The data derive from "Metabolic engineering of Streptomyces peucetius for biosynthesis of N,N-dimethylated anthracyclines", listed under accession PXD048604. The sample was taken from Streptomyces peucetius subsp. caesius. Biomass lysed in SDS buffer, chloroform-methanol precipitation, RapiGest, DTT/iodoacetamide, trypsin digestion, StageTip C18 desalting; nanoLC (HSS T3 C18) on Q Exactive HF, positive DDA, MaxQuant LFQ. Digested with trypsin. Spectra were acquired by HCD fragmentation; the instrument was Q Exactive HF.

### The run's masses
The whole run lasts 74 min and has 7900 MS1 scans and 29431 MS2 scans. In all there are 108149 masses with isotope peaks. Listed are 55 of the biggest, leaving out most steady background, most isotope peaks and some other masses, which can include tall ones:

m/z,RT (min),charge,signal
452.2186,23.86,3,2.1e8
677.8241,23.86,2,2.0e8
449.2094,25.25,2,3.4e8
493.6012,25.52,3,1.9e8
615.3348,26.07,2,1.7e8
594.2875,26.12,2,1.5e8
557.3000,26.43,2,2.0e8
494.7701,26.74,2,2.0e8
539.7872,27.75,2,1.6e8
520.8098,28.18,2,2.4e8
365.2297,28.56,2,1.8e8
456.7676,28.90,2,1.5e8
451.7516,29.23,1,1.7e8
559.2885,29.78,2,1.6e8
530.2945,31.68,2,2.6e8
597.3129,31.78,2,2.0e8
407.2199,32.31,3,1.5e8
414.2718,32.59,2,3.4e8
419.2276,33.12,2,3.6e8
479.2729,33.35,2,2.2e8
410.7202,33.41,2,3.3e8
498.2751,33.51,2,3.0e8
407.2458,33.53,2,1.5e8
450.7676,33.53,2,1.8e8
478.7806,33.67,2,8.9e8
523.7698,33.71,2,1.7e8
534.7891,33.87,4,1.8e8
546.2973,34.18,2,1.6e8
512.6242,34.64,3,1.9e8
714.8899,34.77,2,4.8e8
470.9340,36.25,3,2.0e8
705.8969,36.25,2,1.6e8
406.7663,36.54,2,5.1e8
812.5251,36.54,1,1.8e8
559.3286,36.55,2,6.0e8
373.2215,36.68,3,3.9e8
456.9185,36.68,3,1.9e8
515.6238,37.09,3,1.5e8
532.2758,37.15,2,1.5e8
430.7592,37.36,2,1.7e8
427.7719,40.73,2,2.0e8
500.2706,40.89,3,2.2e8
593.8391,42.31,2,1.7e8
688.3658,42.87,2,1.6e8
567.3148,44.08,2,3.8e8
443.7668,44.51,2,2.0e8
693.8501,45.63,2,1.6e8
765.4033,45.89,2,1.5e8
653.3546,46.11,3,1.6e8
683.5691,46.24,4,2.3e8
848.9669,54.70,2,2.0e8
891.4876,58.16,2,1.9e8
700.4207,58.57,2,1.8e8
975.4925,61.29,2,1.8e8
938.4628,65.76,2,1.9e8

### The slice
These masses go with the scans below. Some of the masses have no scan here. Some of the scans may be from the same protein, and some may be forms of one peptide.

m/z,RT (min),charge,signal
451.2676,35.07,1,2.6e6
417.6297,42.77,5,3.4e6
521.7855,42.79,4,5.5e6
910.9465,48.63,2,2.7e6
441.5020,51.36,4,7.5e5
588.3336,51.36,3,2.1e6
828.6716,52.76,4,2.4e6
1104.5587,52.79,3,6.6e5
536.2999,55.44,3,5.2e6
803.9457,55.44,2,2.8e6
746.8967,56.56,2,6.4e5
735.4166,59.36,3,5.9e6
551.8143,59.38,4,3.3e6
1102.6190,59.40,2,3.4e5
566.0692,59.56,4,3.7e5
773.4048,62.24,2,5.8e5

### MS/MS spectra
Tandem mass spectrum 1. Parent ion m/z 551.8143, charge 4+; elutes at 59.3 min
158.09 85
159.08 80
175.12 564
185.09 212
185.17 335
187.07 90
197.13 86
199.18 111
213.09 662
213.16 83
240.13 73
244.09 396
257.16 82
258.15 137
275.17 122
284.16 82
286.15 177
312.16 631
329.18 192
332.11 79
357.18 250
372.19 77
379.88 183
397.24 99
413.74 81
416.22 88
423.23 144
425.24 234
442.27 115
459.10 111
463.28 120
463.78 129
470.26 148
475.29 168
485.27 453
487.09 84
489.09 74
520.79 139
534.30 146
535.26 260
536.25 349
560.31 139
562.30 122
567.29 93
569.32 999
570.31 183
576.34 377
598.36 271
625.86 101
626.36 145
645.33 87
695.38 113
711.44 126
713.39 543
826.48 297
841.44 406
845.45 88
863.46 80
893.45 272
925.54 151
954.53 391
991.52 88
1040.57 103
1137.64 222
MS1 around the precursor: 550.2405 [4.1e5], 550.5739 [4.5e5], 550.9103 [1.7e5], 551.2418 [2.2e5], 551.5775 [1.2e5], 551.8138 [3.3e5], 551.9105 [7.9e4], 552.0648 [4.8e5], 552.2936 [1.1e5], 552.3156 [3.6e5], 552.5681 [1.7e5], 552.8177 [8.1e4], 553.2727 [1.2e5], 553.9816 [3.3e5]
Leading candidate: GGELLKDAGLLPDVLHTSLQK
Chance of being right: 99%
Peak labels: 159.08 (internal GE-CO), 185.09 (internal PD-CO), 185.17 (internal VL-CO), 187.07 (internal GE), 213.09 (internal PD), 213.16 (internal VL), 244.09 (b3), 257.16 (y2-H2O), 258.15 (y2-NH3), 275.17 (y2), 312.16 (internal PDV), 329.18 (a4), 357.18 (b4), 372.19 (internal KDAG), 379.88 (y10 3+), 413.74 (y7 2+), 425.24 (internal LPDV), 442.27 (a5), 463.28 (y8 2+), 470.26 (b5), 475.29 (y4), 520.79 (y9 2+), 560.31 (y10-H2O 2+), 562.30 (internal PDVLH), 569.32 (y10 2+), 576.34 (y5), 598.36 (b6), 625.86 (y11 2+), 626.36 (y11 2+ iso1), 695.38 (b7-H2O), 826.48 (y7), 841.44 (b9), 925.54 (y8), 954.53 (b10), 1040.57 (y9), 1137.64 (y10)

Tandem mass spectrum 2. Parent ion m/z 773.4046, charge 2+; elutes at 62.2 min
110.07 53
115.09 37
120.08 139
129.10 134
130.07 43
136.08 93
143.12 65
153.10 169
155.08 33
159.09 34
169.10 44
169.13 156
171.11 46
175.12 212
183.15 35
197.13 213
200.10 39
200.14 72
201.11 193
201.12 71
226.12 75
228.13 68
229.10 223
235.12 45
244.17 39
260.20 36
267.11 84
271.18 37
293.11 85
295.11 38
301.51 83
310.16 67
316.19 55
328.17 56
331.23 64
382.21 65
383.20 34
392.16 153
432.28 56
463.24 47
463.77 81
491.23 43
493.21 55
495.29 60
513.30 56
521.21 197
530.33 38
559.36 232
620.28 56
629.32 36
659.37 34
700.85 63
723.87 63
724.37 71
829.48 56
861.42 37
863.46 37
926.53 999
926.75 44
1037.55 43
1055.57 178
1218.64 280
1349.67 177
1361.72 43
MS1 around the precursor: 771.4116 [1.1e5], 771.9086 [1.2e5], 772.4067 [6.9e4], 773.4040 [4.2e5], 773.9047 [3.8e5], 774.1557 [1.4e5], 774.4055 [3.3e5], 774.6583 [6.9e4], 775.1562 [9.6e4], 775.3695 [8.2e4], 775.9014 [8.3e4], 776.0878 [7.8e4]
Leading candidate: VPMYEPGLEELLR
Chance of being right: 99%
Peak labels: 136.08 (imm Y), 143.12 (internal GL-CO), 155.08 (internal PG), 169.13 (a2), 171.11 (internal GL), 175.12 (y1), 197.13 (b2), 201.11 (internal PM-CO), 229.10 (internal PM), 267.11 (internal MY-CO), 271.18 (y2-NH3), 293.11 (internal YE), 295.11 (internal MY), 310.16 (b3-H2O), 328.17 (b3), 392.16 (internal PMY), 463.24 (a4), 463.77 (y8 2+), 491.23 (b4), 513.30 (y4-NH3), 521.21 (internal PMYE), 530.33 (y4), 620.28 (b5), 659.37 (y5), 723.87 (y12 2+), 724.37 (y12 2+ iso1), 829.48 (y7), 926.53 (y8), 1037.55 (y9-H2O), 1055.57 (y9), 1218.64 (y10), 1349.67 (y11)

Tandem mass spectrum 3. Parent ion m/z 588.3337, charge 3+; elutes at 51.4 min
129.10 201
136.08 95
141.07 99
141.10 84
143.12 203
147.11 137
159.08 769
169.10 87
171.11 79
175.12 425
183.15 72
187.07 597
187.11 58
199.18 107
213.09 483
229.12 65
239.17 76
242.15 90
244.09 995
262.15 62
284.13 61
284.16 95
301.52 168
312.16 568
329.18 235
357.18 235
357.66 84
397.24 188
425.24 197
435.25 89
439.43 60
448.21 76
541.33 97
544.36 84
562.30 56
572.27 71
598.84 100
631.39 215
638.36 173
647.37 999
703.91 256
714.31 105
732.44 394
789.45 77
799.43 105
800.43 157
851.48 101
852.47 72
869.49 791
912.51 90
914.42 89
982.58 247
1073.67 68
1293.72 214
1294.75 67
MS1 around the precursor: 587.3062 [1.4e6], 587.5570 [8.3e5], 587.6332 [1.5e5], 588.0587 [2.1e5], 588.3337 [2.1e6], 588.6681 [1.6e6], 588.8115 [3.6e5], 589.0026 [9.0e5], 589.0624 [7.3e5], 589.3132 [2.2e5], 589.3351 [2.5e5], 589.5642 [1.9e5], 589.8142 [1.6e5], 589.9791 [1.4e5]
Leading candidate: DAGLLPDVLHTSLQKR
Chance of being right: 99%
Peak labels: 143.12 (internal GL-CO), 159.08 (a2), 171.11 (internal GL), 175.12 (y1), 187.07 (b2), 213.09 (internal PD), 242.15 (internal LQ), 244.09 (b3), 312.16 (internal PDV), 329.18 (a4), 357.18 (b4), 425.24 (internal LPDV), 435.25 (y7 2+), 541.33 (y9 2+), 544.36 (y4), 562.30 (internal PDVLH), 598.84 (y10 2+), 631.39 (y5), 638.36 (y11-H2O 2+), 647.37 (y11 2+), 703.91 (y12 2+), 732.44 (y6), 851.48 (y7-H2O), 852.47 (y7-NH3), 869.49 (y7), 982.58 (y8), 1293.72 (y11)

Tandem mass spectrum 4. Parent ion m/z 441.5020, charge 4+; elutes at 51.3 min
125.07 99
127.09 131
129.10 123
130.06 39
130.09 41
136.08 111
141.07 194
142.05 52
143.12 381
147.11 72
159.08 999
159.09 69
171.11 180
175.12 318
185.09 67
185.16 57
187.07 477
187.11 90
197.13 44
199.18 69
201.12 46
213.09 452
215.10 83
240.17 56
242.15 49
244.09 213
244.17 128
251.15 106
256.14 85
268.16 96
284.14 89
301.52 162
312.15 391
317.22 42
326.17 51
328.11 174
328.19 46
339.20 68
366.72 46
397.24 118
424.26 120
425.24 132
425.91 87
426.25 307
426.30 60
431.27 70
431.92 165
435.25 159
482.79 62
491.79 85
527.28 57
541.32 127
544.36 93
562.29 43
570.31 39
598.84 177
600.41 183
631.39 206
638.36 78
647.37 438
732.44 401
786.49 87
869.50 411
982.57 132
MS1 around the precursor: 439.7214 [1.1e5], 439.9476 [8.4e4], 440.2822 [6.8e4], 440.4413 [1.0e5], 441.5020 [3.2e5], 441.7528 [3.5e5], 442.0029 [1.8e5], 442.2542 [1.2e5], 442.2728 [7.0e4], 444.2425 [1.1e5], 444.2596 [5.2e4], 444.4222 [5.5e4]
The same neutral mass as scan 3, at another charge and at about the same time. The peaks in common include scan 3's y5, y6, y7, y7 2+, y8, y9 2+, y10 2+ and y11 2+.
Leading candidate: DAGLLPDVLHTSLQKR
Chance of being right: 99%
Peak labels: 143.12 (internal GL-CO), 159.08 (a2), 171.11 (internal GL), 175.12 (y1), 185.09 (internal PD-CO), 187.07 (b2), 187.11 (internal DV-CO), 201.12 (internal SL), 213.09 (internal PD), 215.10 (internal DV), 242.15 (internal LQ), 244.09 (b3), 251.15 (internal LH), 312.15 (internal PDV), 326.17 (internal LPD), 328.19 (internal DVL), 366.72 (y6 2+), 425.24 (internal LPDV), 426.25 (y7-H2O 2+), 431.27 (y3), 431.92 (y11 3+), 435.25 (y7 2+), 482.79 (y8-H2O 2+), 491.79 (y8 2+), 541.32 (y9 2+), 544.36 (y4), 598.84 (y10 2+), 631.39 (y5), 638.36 (y11-H2O 2+), 647.37 (y11 2+), 732.44 (y6), 869.50 (y7), 982.57 (y8)

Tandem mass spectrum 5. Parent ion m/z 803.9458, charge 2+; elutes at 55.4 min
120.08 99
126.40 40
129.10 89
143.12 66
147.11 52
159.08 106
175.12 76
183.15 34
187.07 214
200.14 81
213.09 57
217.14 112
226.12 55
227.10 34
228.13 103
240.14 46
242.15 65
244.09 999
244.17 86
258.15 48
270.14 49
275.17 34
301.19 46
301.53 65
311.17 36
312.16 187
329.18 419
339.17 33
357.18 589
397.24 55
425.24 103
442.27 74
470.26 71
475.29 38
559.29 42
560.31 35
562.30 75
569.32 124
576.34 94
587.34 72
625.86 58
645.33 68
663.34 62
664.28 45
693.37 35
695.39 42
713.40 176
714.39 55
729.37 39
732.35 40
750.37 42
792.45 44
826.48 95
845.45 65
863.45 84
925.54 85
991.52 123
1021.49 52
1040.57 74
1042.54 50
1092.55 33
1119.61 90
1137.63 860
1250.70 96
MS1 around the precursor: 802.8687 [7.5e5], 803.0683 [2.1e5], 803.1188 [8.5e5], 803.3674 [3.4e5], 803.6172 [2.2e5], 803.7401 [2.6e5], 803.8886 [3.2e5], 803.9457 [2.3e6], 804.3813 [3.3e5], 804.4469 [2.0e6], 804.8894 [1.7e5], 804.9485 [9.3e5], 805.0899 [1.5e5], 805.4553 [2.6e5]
Against scan 4, this peptide measures about 156.10 Da lighter. Recurring here: that scan's b2 and b3. Moved by the same mass: scan 4's y3 to 275.17 (y2 here), y5 to 475.29 (y4 here), y6 to 576.34 (y5 here), y7 to 713.40 (y6 here), y8 to 826.48 (y7 here).
Leading candidate: DAGLLPDVLHTSLQK
Chance of being right: 99%
Peak labels: 129.10 (y1-H2O), 147.11 (y1), 159.08 (a2), 187.07 (b2), 213.09 (internal PD), 242.15 (internal LQ), 244.09 (b3), 258.15 (y2-NH3), 275.17 (y2), 312.16 (internal PDV), 329.18 (a4), 339.17 (b4-H2O), 357.18 (b4), 442.27 (a5), 470.26 (b5), 475.29 (y4), 560.31 (y10-H2O 2+), 562.30 (internal PDVLH), 569.32 (y10 2+), 576.34 (y5), 625.86 (y11 2+), 695.39 (y6-H2O), 713.40 (y6), 826.48 (y7), 925.54 (y8), 1040.57 (y9), 1119.61 (y10-H2O), 1137.63 (y10), 1250.70 (y11)

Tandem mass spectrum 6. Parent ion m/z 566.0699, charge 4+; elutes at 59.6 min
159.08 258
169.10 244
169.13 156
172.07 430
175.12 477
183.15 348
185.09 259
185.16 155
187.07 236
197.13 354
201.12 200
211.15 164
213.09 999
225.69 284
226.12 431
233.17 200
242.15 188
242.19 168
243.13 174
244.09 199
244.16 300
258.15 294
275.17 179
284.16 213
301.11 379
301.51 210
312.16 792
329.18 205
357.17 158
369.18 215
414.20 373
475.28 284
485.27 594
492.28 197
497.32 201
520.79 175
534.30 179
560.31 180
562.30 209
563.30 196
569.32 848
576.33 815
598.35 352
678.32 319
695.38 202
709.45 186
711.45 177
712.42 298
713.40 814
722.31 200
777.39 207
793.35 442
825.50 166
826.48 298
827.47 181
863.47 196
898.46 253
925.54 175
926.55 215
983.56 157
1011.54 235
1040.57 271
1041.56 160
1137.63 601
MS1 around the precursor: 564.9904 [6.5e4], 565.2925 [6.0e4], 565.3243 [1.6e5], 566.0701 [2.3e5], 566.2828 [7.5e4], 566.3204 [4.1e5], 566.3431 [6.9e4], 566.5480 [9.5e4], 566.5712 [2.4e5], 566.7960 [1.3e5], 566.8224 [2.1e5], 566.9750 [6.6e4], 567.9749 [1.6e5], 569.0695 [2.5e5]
Compared with scan 1, this peptide measures about 57.02 Da heavier. The peaks in common include scan 1's y4, y5, y7, y8, y9, y9 2+, y10 and y10 2+. Shifted by that mass: that scan's b3 to 301.11, b4 to 414.20, b9 to 898.46, b10 to 1011.54.
Leading candidate: [Carbamidomethyl]-GGELLKDAGLLPDVLHTSLQK
Chance of being right: 75%
Also possible: something else, 25%
Peak labels: 172.07 (b2), 242.15 (internal AGL), 244.09 (internal DAG), 258.15 (y2-NH3), 275.17 (y2), 301.11 (b3), 312.16 (internal PDV), 329.18 (internal SLQ), 414.20 (b4), 475.28 (y4), 520.79 (y9 2+), 560.31 (y10-H2O 2+), 562.30 (internal PDVLH), 569.32 (y10 2+), 576.33 (y5), 695.38 (y6-H2O), 713.40 (y6), 826.48 (y7), 898.46 (b9), 925.54 (y8), 1011.54 (b10), 1040.57 (y9), 1137.63 (y10)

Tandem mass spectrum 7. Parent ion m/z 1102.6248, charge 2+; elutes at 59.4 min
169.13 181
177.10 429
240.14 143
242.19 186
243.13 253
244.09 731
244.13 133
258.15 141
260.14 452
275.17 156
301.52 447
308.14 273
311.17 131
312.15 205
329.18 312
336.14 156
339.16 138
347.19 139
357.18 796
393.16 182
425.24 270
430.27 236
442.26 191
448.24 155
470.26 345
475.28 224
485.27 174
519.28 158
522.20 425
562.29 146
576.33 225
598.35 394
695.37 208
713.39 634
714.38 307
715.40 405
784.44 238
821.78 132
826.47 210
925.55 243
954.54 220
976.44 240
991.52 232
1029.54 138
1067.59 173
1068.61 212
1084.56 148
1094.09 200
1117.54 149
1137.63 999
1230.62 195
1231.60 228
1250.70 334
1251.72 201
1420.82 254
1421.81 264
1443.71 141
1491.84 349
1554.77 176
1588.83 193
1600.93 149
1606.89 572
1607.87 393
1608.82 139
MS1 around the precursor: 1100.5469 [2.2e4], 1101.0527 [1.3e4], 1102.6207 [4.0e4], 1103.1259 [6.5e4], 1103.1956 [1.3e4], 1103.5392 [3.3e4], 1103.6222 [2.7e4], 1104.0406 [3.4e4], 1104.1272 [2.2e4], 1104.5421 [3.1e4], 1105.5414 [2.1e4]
The same neutral mass as scan 1, in a different charge state and at about the same time. Shared peaks include scan 1's b6, b10, y2, y4, y5, y7, y8 and y10.
Leading candidate: GGELLKDAGLLPDVLHTSLQK
Chance of being right: 99%
Peak labels: 242.19 (internal LK), 243.13 (internal EL), 244.09 (b3), 244.13 (internal KD), 258.15 (y2-NH3), 275.17 (y2), 312.15 (internal PDV), 329.18 (a4), 339.16 (b4-H2O), 357.18 (b4), 425.24 (internal LPDV), 470.26 (b5), 475.28 (y4), 576.33 (y5), 598.35 (b6), 695.37 (b7-H2O), 713.39 (b7), 784.44 (b8), 826.47 (y7), 925.55 (y8), 954.54 (b10), 1067.59 (b11), 1094.09 (precursor-NH3 2+), 1137.63 (y10), 1250.70 (y11), 1420.82 (y13), 1421.81 (y13 iso1), 1491.84 (b15), 1606.89 (y15)

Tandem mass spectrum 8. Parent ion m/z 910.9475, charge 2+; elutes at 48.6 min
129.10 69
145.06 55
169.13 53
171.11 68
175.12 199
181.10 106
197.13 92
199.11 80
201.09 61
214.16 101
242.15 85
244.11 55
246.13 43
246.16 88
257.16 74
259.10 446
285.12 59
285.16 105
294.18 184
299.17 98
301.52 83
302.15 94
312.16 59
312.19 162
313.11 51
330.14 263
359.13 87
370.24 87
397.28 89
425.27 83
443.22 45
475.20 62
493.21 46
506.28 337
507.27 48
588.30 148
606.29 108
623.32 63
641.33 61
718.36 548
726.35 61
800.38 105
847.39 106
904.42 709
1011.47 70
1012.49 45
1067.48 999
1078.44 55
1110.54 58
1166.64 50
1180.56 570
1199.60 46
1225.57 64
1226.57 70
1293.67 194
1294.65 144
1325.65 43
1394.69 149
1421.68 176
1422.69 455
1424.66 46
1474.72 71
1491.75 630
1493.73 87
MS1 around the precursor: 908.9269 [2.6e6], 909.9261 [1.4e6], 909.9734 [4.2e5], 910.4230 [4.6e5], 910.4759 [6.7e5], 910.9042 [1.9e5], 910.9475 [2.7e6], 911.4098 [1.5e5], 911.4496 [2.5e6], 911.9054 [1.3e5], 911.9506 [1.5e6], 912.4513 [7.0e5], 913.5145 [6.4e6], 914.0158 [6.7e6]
Leading candidate: SGNAPTLLYGEPDMTVR
Chance of being right: 99%
Peak labels: 145.06 (b2), 171.11 (internal PT-CO), 175.12 (y1), 181.10 (internal PT-H2O), 199.11 (internal PT), 257.16 (y2-NH3), 259.10 (b3), 294.18 (internal PTL-H2O), 302.15 (a4), 312.19 (internal PTL), 313.11 (b4-NH3), 330.14 (b4), 425.27 (internal PTLL), 506.28 (y4), 623.32 (b7-H2O), 641.33 (b7), 718.36 (y6), 847.39 (y7), 904.42 (y8), 1067.48 (y9), 1180.56 (y10), 1394.69 (y12), 1474.72 (y13-NH3), 1491.75 (y13)
Probable co-eluting peptide: LAGGVPVDVVADETTGYR (2+, m/z 909.97): 242.15 (b3), 299.17 (b4), 726.35 (y6), 1110.54 (y10), 1225.57 (y11), 1421.68 (y13)

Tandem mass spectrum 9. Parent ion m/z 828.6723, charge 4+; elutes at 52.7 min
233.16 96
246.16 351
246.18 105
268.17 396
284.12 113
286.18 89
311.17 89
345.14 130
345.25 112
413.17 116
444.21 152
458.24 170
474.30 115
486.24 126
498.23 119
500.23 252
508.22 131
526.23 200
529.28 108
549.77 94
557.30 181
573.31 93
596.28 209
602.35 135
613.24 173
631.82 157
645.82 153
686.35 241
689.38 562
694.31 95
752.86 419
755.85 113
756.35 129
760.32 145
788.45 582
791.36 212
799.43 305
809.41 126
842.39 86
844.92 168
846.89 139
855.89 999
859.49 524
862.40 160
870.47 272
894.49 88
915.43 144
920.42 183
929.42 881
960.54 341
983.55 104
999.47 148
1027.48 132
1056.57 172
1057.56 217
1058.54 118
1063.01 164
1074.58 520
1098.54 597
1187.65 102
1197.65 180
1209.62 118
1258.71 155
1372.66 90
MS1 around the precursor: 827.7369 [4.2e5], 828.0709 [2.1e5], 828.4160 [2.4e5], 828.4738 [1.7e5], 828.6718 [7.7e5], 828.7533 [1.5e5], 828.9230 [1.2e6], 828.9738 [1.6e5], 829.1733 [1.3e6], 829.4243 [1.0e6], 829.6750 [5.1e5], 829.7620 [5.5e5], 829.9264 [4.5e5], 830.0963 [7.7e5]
Leading candidate: EATSHPAPAHVPDAEAEFPVAINTAVSQEVVK
Chance of being right: 99%
Peak labels: 246.18 (y2), 268.17 (internal PVA), 284.12 (b3-H2O), 345.14 (internal SQE), 345.25 (y3), 413.17 (internal PDAE), 444.21 (internal VSQE), 474.30 (y4), 498.23 (a5), 500.23 (b10 2+), 508.22 (b5-H2O), 526.23 (b5), 529.28 (y10-NH3 2+), 549.77 (b11 2+), 573.31 (internal PAPAHV), 602.35 (y5), 613.24 (internal PDAEAE), 689.38 (y6), 694.31 (b7), 755.85 (b15 2+), 756.35 (b15 2+ iso1), 788.45 (y7), 791.36 (b8), 846.89 (b17-H2O 2+), 855.89 (b17 2+), 859.49 (y8), 862.40 (b9), 920.42 (b18-H2O 2+), 929.42 (b18 2+), 960.54 (y9), 999.47 (b10), 1027.48 (b20 2+), 1056.57 (y10-H2O), 1057.56 (y10-NH3), 1063.01 (b21 2+), 1074.58 (y10), 1098.54 (b11), 1187.65 (y11), 1258.71 (y12)

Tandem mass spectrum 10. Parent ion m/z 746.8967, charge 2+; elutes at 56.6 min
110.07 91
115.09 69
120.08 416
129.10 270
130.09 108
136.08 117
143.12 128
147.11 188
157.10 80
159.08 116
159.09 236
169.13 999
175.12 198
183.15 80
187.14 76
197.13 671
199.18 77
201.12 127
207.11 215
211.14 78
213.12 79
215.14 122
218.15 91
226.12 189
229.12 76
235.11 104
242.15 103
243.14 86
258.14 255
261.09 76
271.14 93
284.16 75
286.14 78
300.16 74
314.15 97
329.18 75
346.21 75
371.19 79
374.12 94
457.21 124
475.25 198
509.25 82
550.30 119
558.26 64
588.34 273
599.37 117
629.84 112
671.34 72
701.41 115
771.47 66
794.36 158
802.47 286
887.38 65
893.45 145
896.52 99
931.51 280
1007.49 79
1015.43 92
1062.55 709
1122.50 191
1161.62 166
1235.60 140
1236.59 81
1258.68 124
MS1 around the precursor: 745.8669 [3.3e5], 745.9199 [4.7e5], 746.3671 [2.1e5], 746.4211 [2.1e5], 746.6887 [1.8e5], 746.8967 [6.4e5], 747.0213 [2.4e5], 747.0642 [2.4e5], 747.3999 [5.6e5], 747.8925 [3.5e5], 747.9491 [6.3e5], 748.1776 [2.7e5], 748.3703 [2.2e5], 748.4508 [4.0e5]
Leading candidate: FSPVMETIIEQAK
Chance of being right: 90%
Peak labels: 120.08 (imm F), 129.10 (y1-H2O), 130.09 (y1-NH3), 147.11 (y1), 201.12 (y2-NH3), 207.11 (a2), 218.15 (y2), 235.11 (b2), 284.16 (internal SPV), 314.15 (b3-H2O), 329.18 (y3-NH3), 346.21 (y3), 371.19 (internal IEQ), 475.25 (y4), 558.26 (internal PVMET), 588.34 (y5), 629.84 (y11 2+), 671.34 (internal PVMETI), 701.41 (y6), 802.47 (y7), 931.51 (y8), 1062.55 (y9), 1161.62 (y10), 1258.68 (y11)
Probable co-eluting peptide: TGVLDNVEDEVFR (2+, m/z 746.87): 159.08 (b2), 175.12 (y1), 258.14 (b3), 550.30 (y4), 794.36 (y6), 1122.50 (y9)

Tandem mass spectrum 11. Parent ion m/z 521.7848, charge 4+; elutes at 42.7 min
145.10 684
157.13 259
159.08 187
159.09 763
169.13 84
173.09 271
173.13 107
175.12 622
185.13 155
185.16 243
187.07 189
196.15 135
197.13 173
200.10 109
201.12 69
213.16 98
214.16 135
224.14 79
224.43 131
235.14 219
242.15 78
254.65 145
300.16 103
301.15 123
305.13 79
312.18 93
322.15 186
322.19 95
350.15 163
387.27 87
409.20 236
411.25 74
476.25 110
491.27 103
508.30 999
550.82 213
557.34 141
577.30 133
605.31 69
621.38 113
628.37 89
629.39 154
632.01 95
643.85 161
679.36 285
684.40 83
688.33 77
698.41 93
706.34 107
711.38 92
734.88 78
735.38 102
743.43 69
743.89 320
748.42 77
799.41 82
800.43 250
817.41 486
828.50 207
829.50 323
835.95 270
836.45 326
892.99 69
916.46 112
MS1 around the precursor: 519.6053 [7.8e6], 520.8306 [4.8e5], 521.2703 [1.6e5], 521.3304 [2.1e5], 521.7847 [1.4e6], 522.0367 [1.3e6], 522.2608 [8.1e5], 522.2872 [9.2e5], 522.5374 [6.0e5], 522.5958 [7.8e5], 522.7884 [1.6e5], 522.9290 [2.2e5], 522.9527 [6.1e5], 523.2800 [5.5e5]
Leading candidate: TAQLALEAADRHWIPVHR
Chance of being right: 99%
Peak labels: 145.10 (a2), 157.13 (internal LA-CO), 159.08 (internal AD-CO), 159.09 (imm W), 169.13 (internal PV-CO), 173.09 (b2), 175.12 (y1), 185.13 (internal LA), 187.07 (internal AD), 197.13 (internal PV), 200.10 (internal AQ), 214.16 (internal QL-CO), 242.15 (internal QL), 254.65 (y4 2+), 301.15 (b3), 312.18 (y2), 411.25 (y3), 491.27 (y4-NH3), 508.30 (y4), 550.82 (y8 2+), 621.38 (y5), 643.85 (y10 2+), 679.36 (y11 2+), 734.88 (y12-H2O 2+), 735.38 (y12-NH3 2+), 743.89 (y12 2+), 800.43 (y13 2+), 835.95 (y14 2+), 836.45 (y14 2+ iso1)

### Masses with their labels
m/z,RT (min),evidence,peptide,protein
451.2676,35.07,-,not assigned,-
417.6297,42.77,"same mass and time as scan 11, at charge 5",TAQLALEAADRHWIPVHR,gpmA
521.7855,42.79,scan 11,TAQLALEAADRHWIPVHR,gpmA
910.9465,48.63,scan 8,SGNAPTLLYGEPDMTVR,-
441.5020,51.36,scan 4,DAGLLPDVLHTSLQKR,gpmA
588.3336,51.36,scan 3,DAGLLPDVLHTSLQKR,gpmA
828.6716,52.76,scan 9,EATSHPAPAHVPDAEAEFPVAINTAVSQEVVK,-
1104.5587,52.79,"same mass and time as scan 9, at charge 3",EATSHPAPAHVPDAEAEFPVAINTAVSQEVVK,-
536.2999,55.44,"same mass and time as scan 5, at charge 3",DAGLLPDVLHTSLQK,gpmA
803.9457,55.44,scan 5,DAGLLPDVLHTSLQK,gpmA
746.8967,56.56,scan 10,FSPVMETIIEQAK,-
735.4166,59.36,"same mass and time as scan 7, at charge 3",GGELLKDAGLLPDVLHTSLQK,gpmA
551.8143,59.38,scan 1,GGELLKDAGLLPDVLHTSLQK,gpmA
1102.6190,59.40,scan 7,GGELLKDAGLLPDVLHTSLQK,gpmA
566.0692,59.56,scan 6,[Carbamidomethyl]-GGELLKDAGLLPDVLHTSLQK (uncertain),"gpmA, if the peptide is right"
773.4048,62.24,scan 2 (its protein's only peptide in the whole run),VPMYEPGLEELLR,UDP-glucose 6-dehydrogenase (A0ABY6I934) (rests on one peptide)

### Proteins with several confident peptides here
- Scans 1, 3, 4, 5, 7 and 11: 4 peptides of 2,3-bisphosphoglycerate-dependent phosphoglycerate mutase (gpmA, A0ABY6I7I8). These scans cover residues 43-64 and 68-85 of its 253 residues. Scan 6 may belong here too.